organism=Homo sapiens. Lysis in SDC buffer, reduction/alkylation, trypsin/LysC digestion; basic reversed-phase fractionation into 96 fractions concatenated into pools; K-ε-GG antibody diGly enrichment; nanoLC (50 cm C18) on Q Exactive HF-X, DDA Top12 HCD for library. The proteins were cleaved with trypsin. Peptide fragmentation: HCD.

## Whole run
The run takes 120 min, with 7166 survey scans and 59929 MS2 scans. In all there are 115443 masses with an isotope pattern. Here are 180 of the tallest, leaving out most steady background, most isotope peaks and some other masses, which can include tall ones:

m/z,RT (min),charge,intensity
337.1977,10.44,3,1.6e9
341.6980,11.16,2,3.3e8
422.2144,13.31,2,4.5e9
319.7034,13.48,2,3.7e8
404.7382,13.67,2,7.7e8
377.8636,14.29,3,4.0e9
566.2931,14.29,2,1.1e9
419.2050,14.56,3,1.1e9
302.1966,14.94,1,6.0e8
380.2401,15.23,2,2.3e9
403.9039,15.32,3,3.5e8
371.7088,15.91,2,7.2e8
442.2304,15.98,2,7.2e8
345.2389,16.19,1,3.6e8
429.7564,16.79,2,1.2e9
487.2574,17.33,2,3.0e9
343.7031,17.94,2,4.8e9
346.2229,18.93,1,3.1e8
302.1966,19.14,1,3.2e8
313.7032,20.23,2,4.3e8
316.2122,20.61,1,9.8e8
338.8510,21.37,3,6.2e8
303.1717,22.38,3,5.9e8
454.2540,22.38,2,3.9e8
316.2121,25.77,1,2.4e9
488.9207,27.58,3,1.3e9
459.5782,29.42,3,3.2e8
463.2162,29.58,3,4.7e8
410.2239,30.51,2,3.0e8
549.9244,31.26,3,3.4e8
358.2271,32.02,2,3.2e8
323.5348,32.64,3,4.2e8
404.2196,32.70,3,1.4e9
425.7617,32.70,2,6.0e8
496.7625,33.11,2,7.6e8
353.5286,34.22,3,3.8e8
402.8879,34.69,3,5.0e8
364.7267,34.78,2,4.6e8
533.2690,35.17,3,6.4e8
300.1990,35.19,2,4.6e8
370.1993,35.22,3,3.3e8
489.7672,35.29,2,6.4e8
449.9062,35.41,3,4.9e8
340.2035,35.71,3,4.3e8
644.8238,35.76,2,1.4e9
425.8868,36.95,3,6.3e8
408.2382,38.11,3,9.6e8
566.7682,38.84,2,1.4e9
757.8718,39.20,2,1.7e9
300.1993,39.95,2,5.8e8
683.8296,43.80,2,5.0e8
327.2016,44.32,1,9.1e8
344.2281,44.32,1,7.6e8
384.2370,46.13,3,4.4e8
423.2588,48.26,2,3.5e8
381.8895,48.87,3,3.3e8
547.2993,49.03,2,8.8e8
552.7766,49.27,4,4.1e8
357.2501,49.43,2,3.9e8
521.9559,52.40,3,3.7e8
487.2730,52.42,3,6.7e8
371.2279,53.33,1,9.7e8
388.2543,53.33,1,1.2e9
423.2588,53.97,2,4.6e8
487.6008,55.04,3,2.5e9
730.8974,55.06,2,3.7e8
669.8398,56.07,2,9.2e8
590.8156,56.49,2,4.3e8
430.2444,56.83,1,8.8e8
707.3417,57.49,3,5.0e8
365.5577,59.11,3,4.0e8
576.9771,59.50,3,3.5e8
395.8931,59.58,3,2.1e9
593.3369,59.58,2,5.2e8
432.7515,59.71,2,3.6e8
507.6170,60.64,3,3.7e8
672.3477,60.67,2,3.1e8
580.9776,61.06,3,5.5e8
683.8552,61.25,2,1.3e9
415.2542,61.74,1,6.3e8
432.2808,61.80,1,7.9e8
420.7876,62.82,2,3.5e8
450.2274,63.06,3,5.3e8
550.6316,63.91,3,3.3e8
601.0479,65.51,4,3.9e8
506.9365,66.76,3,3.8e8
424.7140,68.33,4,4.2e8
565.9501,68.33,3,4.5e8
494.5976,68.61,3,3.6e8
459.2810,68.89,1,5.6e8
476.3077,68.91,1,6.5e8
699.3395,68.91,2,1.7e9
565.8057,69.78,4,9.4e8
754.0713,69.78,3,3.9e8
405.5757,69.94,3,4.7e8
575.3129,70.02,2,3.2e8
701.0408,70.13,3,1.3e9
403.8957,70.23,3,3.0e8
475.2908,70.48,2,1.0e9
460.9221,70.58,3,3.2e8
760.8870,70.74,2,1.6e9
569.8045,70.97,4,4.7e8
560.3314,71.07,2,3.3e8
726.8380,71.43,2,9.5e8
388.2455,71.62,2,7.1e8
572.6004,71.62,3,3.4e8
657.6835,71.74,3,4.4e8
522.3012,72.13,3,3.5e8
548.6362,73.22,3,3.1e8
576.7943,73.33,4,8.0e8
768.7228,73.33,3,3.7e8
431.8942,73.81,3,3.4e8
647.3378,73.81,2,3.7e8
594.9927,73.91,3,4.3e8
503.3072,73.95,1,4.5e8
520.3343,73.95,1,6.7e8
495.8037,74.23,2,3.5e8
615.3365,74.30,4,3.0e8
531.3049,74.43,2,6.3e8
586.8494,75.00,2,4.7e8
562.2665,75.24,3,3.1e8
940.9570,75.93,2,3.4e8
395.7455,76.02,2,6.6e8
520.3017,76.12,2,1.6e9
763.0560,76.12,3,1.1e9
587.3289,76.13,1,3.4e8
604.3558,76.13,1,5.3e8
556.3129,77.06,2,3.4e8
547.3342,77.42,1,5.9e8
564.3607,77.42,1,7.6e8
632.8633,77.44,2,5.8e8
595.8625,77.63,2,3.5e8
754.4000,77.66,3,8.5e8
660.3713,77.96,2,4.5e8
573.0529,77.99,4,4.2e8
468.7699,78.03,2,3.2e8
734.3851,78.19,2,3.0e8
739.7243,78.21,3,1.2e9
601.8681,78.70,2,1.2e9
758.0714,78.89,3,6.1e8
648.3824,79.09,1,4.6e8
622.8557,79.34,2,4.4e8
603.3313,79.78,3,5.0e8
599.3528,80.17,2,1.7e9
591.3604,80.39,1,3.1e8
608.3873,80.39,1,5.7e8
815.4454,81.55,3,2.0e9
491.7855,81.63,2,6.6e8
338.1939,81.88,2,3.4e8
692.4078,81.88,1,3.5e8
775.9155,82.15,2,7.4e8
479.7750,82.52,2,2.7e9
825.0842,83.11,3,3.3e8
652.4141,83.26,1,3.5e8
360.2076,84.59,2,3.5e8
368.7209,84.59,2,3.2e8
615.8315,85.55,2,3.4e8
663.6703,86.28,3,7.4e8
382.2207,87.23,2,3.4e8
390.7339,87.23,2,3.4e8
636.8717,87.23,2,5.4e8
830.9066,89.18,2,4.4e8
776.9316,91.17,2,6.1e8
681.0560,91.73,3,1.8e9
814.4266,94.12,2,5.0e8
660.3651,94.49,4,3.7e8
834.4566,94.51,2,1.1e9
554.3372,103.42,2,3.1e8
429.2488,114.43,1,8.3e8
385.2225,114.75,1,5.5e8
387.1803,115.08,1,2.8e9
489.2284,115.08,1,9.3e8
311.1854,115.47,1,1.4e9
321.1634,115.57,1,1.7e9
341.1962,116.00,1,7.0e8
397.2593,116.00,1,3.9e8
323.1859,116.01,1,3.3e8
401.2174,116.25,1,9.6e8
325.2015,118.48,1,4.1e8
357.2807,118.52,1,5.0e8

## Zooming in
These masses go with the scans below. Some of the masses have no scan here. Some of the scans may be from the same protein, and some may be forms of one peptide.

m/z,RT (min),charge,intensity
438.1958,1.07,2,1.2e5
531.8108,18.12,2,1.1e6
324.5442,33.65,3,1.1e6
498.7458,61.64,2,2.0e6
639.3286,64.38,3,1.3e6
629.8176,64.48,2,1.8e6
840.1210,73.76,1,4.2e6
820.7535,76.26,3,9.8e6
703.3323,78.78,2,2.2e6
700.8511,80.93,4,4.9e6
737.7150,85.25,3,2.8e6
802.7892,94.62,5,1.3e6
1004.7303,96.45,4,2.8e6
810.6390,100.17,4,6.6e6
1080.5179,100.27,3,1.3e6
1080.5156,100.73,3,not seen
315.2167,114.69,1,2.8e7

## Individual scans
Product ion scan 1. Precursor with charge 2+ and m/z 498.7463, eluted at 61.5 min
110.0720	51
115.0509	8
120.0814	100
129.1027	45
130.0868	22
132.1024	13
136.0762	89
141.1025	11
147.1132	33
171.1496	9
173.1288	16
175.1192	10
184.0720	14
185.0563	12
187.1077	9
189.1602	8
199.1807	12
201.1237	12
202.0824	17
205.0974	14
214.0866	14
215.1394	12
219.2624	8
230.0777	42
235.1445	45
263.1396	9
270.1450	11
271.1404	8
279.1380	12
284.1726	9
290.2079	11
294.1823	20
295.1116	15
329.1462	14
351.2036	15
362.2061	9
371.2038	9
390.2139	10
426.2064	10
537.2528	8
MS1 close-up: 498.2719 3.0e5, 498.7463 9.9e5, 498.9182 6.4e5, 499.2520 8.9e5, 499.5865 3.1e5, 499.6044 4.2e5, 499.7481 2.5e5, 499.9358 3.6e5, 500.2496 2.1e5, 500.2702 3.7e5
Likeliest peptide: NDVK[+114.0429]FM[+15.9949]L (prob. 0.99)
Fragment annotation: imm F 120.08; y(1) 132.10; a(2) 202.08; y(2)-CH4SO 215.14; b(2) 230.08; y(2) 279.14; b(3) 329.15; y(3)-CH4SO 362.21; y(3) 426.21; int(K[+114.0429]FM[+15.9949]) 537.25

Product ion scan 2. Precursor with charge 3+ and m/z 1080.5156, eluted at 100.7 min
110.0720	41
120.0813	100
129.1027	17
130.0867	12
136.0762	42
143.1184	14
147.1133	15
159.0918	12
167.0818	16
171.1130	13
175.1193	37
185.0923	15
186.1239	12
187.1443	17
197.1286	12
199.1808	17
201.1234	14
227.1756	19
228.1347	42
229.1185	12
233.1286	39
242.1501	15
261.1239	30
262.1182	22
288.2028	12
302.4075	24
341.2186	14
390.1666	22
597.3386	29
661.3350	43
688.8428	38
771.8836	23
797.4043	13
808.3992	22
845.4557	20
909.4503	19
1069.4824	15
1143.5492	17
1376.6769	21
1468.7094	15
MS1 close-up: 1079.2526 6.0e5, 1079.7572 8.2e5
Likeliest peptide: LNVFHWHLVDDPSFPYESFTFPELM[+15.9949]R (prob. 0.90)
Fragment annotation: imm H 110.07; imm F 120.08; imm Y 136.08; imm W 159.09; int(PS-H2O) 167.08; y(1) 175.12; int(PS) 185.09; b(2) 228.13; int(PY-CO) 233.13; int(PY) 261.12; int(PYE) 390.17; y(5)-CH4SO 597.34; y(5) 661.34; b(11)²⁺ 688.84; b(13)-H2O²⁺ 771.88; b(6) 797.40; y(6) 808.40; y(7)-CH4SO 845.46; y(7) 909.45; y(9) 1143.55; b(11) 1376.68; y(12)-CH4SO 1468.71

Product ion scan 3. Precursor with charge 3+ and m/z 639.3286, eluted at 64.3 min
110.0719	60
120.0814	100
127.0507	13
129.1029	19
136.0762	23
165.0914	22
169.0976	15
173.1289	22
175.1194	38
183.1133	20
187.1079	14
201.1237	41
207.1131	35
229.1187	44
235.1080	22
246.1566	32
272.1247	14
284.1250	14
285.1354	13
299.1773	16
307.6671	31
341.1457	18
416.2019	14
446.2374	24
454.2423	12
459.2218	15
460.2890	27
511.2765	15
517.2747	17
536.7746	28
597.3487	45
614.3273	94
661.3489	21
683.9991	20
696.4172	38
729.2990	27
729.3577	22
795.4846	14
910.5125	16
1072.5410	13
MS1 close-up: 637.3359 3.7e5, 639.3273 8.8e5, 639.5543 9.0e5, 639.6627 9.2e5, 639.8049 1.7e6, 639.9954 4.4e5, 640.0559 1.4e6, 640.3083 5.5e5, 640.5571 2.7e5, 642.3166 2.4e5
Likeliest peptide: no confident match

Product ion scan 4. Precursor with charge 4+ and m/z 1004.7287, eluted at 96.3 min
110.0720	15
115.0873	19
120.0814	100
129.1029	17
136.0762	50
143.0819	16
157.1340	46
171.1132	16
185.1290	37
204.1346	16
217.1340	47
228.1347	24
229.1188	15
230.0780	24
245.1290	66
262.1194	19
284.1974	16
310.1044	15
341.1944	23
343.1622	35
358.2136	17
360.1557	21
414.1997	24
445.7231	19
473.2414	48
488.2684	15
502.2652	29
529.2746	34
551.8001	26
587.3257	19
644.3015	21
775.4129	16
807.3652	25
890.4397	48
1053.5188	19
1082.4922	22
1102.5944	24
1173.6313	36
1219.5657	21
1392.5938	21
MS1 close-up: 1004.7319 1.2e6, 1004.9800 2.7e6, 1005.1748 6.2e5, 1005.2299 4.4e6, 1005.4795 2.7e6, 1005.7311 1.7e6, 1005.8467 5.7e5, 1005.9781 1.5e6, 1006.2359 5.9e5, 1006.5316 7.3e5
Likeliest peptide: AAFNSGKVDIVAINDPFIDLNYM[+15.9949]VYM[+15.9949]FQYDSTHGK (prob. 0.90)
Fragment annotation: imm H 110.07; a(2) 115.09; imm F 120.08; y(1)-H2O 129.10; imm Y 136.08; b(2) 143.08; int(AI-CO) 157.13; int(VA) 171.11; int(AI) 185.13; y(2) 204.13; int(PF-CO) 217.13; int(IN) 228.13; int(DI) 229.12; int(ND) 230.08; int(PF) 245.13; int(FN) 262.12; int(IVA) 284.20; y(3) 341.19; int(IND) 343.16; int(PFI) 358.21; int(DPF) 360.16; int(AIND) 414.20; b(9)²⁺ 445.72; int(DPFI) 473.24; b(10)²⁺ 502.27; y(5) 529.27; b(11)²⁺ 551.80; y(6) 644.30; b(8) 775.41; y(7) 807.37; b(9) 890.44; y(9) 1082.49; b(11) 1102.59; b(12) 1173.63; y(11) 1392.59

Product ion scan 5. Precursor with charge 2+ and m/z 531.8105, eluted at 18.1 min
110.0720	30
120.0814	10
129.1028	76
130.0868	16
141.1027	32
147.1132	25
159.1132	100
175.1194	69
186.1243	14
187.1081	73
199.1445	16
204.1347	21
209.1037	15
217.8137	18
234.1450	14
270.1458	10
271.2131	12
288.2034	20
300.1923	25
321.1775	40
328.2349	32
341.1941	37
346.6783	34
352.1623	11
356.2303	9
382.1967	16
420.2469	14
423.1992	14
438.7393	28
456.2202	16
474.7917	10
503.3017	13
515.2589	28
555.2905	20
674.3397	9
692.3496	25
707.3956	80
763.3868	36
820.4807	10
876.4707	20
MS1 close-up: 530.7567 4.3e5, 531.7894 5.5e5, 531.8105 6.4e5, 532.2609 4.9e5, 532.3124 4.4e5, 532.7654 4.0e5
Likeliest peptide: K[+114.0429]ISTVVSSK (prob. 0.99)
Fragment annotation: y(1)-H2O 129.10; y(1)-NH3 130.09; y(1) 147.11; y(2) 234.15; int(TVV) 300.19; y(3) 321.18; a(2) 328.23; b(2) 356.23; y(4) 420.25; y(7) 707.40; y(8) 820.48

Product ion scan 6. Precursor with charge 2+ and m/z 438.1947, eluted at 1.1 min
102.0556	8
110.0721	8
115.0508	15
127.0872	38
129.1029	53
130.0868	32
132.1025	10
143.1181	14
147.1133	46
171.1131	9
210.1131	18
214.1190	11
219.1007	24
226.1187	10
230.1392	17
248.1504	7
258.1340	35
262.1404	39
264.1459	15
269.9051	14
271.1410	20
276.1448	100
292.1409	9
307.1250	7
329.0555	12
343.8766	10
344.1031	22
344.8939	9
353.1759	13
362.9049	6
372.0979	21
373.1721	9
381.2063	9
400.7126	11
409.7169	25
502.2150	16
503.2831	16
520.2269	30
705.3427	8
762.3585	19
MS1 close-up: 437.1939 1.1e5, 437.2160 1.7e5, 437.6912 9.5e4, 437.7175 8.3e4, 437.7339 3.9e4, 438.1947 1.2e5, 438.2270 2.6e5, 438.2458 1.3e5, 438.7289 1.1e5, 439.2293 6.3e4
Likeliest peptide: none found

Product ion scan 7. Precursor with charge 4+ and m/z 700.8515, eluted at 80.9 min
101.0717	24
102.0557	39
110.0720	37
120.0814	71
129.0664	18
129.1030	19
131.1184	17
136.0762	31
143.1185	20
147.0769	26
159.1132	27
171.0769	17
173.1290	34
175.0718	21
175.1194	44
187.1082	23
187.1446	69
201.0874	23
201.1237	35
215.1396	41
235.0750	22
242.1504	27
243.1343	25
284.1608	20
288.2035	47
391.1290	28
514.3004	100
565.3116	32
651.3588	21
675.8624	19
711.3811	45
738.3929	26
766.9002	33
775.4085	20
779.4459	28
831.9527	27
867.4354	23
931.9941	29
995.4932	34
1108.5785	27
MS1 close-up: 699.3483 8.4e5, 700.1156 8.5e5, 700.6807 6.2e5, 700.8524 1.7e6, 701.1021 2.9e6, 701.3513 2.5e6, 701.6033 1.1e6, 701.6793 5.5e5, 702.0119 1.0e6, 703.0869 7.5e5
Likeliest peptide: SSM[+15.9949]SVTSLEAELQAK[+114.0429]IQESHPELR (prob. 0.99)
Fragment annotation: imm Q 101.07; imm E 102.06; imm H 110.07; a(2) 147.08; int(SV-CO) 159.11; int(VT-CO) 173.13; b(2) 175.07; y(1) 175.12; int(SV) 187.11; int(EA) 201.09; int(VT) 201.12; int(LE-CO) 215.14; int(SM[+15.9949]) 235.08; int(LQ) 242.15; int(LE) 243.13; y(2) 288.20; b(4)-H2O 391.13; y(4) 514.30; y(5) 651.36; y(10)²⁺ 675.86; y(11)²⁺ 711.38; y(6) 738.39; y(12)-NH3²⁺ 766.90; y(12)²⁺ 775.41; y(13)²⁺ 831.95; y(7) 867.44; y(15)²⁺ 931.99; y(8) 995.49; y(9) 1108.58

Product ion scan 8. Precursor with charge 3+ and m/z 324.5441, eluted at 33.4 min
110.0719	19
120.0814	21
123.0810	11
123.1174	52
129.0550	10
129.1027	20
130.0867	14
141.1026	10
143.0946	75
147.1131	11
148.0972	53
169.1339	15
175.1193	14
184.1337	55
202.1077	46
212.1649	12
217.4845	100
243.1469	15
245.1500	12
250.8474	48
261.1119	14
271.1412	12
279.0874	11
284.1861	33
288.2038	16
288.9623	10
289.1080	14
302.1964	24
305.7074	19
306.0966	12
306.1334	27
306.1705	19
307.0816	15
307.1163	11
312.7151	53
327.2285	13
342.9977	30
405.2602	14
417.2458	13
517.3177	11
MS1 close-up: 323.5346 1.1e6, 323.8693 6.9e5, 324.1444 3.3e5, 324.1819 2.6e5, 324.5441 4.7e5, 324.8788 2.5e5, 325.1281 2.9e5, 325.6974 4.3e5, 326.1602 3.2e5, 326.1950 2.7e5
Likeliest peptide: KKMPKALR (prob. 0.30); other (prob. 0.70)
Fragment annotation: b(2)²⁺ 129.10; y(1) 175.12; b(4)²⁺ 243.15; y(5)-NH3²⁺ 284.19; y(2) 288.20

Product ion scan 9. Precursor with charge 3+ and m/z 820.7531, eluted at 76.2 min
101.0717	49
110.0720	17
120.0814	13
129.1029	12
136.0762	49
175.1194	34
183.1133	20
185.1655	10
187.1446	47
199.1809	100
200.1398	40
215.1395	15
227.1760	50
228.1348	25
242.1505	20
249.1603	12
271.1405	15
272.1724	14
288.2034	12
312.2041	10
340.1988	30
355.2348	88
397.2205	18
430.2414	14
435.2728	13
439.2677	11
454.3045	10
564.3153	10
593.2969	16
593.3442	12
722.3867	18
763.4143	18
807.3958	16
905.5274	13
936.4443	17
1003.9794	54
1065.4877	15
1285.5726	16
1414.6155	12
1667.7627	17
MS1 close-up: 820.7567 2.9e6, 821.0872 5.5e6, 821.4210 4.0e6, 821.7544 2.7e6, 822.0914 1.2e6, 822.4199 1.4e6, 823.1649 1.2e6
Likeliest peptide: LIQVPK[+114.0429]GPVEGYEENEEFLR (prob. 0.99)
Fragment annotation: imm Q 101.07; imm F 120.08; imm Y 136.08; y(1) 175.12; a(2) 199.18; int(QV-CO) 200.14; b(2) 227.18; int(QV) 228.13; int(IQ) 242.15; y(2) 288.20; int(PK[+114.0429]-CO) 312.20; int(PK[+114.0429]) 340.20; b(3) 355.23; int(PK[+114.0429]G) 397.22; y(3) 435.27; int(VPK[+114.0429]) 439.27; b(4) 454.30; y(4) 564.32; int(PK[+114.0429]GPV) 593.34; int(PK[+114.0429]GPVE) 722.39; y(6) 807.40; y(7) 936.44; y(16)²⁺ 1003.98; y(8) 1065.49; y(10) 1285.57; y(11) 1414.62; y(14) 1667.76

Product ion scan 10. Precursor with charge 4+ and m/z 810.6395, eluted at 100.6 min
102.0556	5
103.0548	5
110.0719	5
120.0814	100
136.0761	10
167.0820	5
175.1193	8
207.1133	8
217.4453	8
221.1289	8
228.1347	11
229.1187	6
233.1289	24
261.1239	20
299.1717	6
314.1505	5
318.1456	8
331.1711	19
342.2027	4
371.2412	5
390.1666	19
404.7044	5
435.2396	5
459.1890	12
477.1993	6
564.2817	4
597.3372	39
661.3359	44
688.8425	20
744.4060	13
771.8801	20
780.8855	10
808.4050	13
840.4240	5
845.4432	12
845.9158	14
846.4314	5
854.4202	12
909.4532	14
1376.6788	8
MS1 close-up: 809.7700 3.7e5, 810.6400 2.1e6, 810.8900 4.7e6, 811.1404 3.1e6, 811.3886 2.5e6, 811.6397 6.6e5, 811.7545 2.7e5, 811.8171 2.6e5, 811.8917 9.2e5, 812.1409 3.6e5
The same neutral mass as scan 2, at another charge and at about the same time. The peaks in common include scan 2's b(2), b(11), b(11)²⁺, y(1), y(5), y(6) and y(7).
Likeliest peptide: LNVFHWHLVDDPSFPYESFTFPELM[+15.9949]R (prob. 0.90)
Fragment annotation: imm E 102.06; imm H 110.07; imm F 120.08; imm Y 136.08; y(1) 175.12; b(2) 228.13; int(PY-CO) 233.13; int(PY) 261.12; y(5)-CH4SO²⁺ 299.17; y(5)²⁺ 331.17; y(3)-CH4SO 371.24; int(PYE) 390.17; y(6)²⁺ 404.70; y(3) 435.24; int(PYES) 477.20; y(4) 564.28; y(5)-CH4SO 597.34; y(5) 661.34; b(11)²⁺ 688.84; y(6)-CH4SO 744.41; b(13)-H2O²⁺ 771.88; b(13)²⁺ 780.89; y(6) 808.41; b(14)²⁺ 854.42; y(7) 909.45; b(11) 1376.68

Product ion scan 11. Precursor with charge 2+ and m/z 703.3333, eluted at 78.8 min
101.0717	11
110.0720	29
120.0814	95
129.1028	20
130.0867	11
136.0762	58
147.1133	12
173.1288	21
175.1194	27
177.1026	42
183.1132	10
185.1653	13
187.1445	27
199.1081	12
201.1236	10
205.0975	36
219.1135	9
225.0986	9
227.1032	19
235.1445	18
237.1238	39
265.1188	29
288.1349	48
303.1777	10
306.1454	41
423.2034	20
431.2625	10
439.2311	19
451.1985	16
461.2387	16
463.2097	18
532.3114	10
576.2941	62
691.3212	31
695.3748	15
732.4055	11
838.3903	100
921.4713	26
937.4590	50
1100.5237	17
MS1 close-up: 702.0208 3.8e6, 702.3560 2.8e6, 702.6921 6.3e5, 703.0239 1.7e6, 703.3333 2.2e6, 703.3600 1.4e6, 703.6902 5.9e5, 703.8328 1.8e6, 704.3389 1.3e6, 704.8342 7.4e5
Likeliest peptide: GFTYVFDLC[+57.0215]QR (prob. 0.99)
Fragment annotation: imm Q 101.07; imm F 120.08; imm Y 136.08; y(1) 175.12; a(2) 177.10; b(2) 205.10; int(TY-CO) 237.12; int(TY) 265.12; b(3)-H2O 288.13; y(2) 303.18; b(3) 306.15; b(4)-H2O 451.20; y(3) 463.21; y(4) 576.29; y(5) 691.32; y(6) 838.39; y(7) 937.46; y(8) 1100.52

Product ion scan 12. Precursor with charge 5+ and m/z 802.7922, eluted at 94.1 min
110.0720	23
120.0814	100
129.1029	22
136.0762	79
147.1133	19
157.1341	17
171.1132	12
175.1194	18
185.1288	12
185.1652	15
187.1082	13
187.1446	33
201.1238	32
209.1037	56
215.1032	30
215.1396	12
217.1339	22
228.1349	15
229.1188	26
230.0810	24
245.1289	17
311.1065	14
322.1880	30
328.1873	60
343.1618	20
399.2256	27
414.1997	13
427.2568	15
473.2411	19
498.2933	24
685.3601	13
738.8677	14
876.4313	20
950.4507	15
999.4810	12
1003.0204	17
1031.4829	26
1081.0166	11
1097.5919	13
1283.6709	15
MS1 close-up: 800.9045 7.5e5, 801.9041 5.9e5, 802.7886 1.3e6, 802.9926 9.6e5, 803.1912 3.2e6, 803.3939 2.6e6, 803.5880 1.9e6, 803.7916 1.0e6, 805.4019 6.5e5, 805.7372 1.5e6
Likeliest peptide: VDIVAINDPFIDLNYM[+15.9949]VYM[+15.9949]FQYDSTHGKFHGTVK (prob. 0.90)
Fragment annotation: imm H 110.07; imm F 120.08; y(1)-H2O 129.10; imm Y 136.08; y(1) 147.11; int(AI-CO) 157.13; int(VA) 171.11; int(AI) 185.13; a(2) 187.11; int(TV) 201.12; b(2) 215.10; int(PF-CO) 217.13; int(IN) 228.13; int(DI) 229.12; int(PF) 245.13; int(YM[+15.9949]) 311.11; b(3) 328.19; int(IND) 343.16; int(DIVA) 399.23; int(AIND) 414.20; b(4) 427.26; int(DPFI) 473.24; b(5) 498.29; y(13)²⁺ 738.87; y(15)²⁺ 876.43; y(17)-CH4SO²⁺ 999.48; y(17)²⁺ 1031.48; y(18)²⁺ 1081.02

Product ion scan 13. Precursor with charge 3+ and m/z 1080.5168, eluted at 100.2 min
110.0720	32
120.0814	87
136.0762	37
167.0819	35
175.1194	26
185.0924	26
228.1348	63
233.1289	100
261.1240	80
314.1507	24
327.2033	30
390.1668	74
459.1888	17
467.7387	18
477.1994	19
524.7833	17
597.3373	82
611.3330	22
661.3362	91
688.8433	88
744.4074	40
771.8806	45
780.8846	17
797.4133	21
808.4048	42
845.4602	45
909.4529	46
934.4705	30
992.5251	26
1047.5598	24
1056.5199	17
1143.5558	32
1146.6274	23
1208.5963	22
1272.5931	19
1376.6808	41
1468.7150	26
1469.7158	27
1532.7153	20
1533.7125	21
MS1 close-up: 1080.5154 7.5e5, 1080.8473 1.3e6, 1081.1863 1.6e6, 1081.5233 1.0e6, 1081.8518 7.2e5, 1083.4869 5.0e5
Same neutral mass as scan 10, at another charge and at about the same time. Shared peaks include scan 10's b(2), b(11), b(11)²⁺, b(13)²⁺, y(1), y(5), y(6) and y(7).
Likeliest peptide: LNVFHWHLVDDPSFPYESFTFPELM[+15.9949]R (prob. 0.99)
Fragment annotation: imm H 110.07; imm F 120.08; imm Y 136.08; int(PS-H2O) 167.08; y(1) 175.12; int(PS) 185.09; b(2) 228.13; int(PY-CO) 233.13; int(PY) 261.12; b(3) 327.20; int(PYE) 390.17; b(7)²⁺ 467.74; int(PYES) 477.20; y(5)-CH4SO 597.34; b(5) 611.33; y(5) 661.34; b(11)²⁺ 688.84; y(6)-CH4SO 744.41; b(13)-H2O²⁺ 771.88; b(13)²⁺ 780.88; b(6) 797.41; y(6) 808.40; y(7)-CH4SO 845.46; y(7) 909.45; b(7) 934.47; y(8)-CH4SO 992.53; b(8) 1047.56; y(8) 1056.52; y(9) 1143.56; b(9) 1146.63; y(10)-CH4SO 1208.60; y(10) 1272.59; b(11) 1376.68; y(12)-CH4SO 1468.72; y(12)-CH4SO M+1 1469.72; y(12) 1532.72; y(12) M+1 1533.71

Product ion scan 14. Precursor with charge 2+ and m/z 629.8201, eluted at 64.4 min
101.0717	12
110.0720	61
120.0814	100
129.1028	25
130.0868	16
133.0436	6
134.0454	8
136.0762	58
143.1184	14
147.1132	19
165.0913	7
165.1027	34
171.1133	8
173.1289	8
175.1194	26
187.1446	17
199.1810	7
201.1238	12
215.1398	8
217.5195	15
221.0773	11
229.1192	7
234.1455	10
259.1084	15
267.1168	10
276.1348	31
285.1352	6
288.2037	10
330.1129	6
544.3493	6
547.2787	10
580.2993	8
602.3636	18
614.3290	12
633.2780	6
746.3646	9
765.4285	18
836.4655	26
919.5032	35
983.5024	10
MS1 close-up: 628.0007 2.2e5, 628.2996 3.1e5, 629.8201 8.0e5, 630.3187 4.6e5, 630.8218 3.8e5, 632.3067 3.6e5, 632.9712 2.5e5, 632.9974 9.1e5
Likeliest peptide: FQM[+15.9949]AYSNLLR (prob. 0.85); other (prob. 0.15)
Fragment annotation: imm Q 101.07; imm F 120.08; imm Y 136.08; y(1) 175.12; b(2)-NH3 259.11; b(2) 276.13; y(2) 288.20; y(9)-H2O²⁺ 547.28; y(5) 602.36; y(6) 765.43; y(7) 836.47; y(8)-CH4SO 919.50; y(8) 983.50

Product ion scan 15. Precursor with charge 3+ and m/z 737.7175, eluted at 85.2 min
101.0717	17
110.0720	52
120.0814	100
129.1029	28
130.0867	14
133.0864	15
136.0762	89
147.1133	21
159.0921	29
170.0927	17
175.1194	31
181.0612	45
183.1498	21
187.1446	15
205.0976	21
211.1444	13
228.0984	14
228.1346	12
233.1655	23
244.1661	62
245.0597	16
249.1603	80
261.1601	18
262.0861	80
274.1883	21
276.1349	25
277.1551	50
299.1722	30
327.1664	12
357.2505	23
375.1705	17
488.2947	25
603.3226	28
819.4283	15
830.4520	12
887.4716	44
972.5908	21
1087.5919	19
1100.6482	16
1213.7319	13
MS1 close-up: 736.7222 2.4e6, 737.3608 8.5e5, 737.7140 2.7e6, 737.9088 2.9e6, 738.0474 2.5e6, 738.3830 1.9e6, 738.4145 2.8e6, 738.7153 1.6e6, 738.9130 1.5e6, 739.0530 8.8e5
Likeliest peptide: IYLGQLEC[+57.0215]FSLGNLDAK[+114.0429]R (prob. 0.90)
Fragment annotation: imm Q 101.07; imm F 120.08; imm Y 136.08; y(1) 175.12; a(2) 249.16; b(2) 277.16; int(LGQ) 299.17; y(3) 488.29; y(4) 603.32; y(6) 830.45; y(7) 887.47; y(9) 1087.59
Looks chimeric with: NM[+15.9949]LQFNLQILPK [z=2] - y(1) 147.11; y(2) 244.17; b(2) 262.09; y(3) 357.25; b(3) 375.17; y(8) 972.59; y(9) 1100.65; y(10) 1213.73

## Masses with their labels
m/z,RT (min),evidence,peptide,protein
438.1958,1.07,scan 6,unlabelled,-
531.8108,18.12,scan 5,K[+114.0429]ISTVVSSK,SRP14
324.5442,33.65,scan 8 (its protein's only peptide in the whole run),KKMPKALR (only a guess),"AUTS2, if the peptide is right (rests on one peptide)"
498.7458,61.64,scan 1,NDVK[+114.0429]FM[+15.9949]L,DMXL1
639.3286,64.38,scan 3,unlabelled,-
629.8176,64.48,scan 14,FQM[+15.9949]AYSNLLR,SRP14
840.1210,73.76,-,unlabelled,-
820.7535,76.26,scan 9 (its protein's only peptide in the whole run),LIQVPK[+114.0429]GPVEGYEENEEFLR,TRMT112 (rests on one peptide)
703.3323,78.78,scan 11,GFTYVFDLC[+57.0215]QR,DMXL1
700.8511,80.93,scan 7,SSM[+15.9949]SVTSLEAELQAK[+114.0429]IQESHPELR,SFXN1
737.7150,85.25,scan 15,IYLGQLEC[+57.0215]FSLGNLDAK[+114.0429]R,GMDS
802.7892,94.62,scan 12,VDIVAINDPFIDLNYM[+15.9949]VYM[+15.9949]FQYDSTHGKFHGTVK,GAPDH
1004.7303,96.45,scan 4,AAFNSGKVDIVAINDPFIDLNYM[+15.9949]VYM[+15.9949]FQYDSTHGK,GAPDH
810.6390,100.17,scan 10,LNVFHWHLVDDPSFPYESFTFPELM[+15.9949]R,HEXA
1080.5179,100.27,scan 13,LNVFHWHLVDDPSFPYESFTFPELM[+15.9949]R,HEXA
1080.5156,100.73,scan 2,LNVFHWHLVDDPSFPYESFTFPELM[+15.9949]R,HEXA
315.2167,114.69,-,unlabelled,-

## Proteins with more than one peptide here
- Scans 1 and 11: 2 peptides of DmX-like protein 1 (DMXL1, Q9Y485). These scans cover residues 2908-2918 and 3021-3027 of its 3027 residues.
- Scans 4 and 12: 2 peptides of Glyceraldehyde-3-phosphate dehydrogenase (GAPDH, P04406). These scans cover residues 21-61 of its 335 residues.
- Scans 5 and 14: 2 peptides of Signal recognition particle 14 kDa protein (SRP14, P37108). These scans cover residues 66-74 and 79-88 of its 136 residues.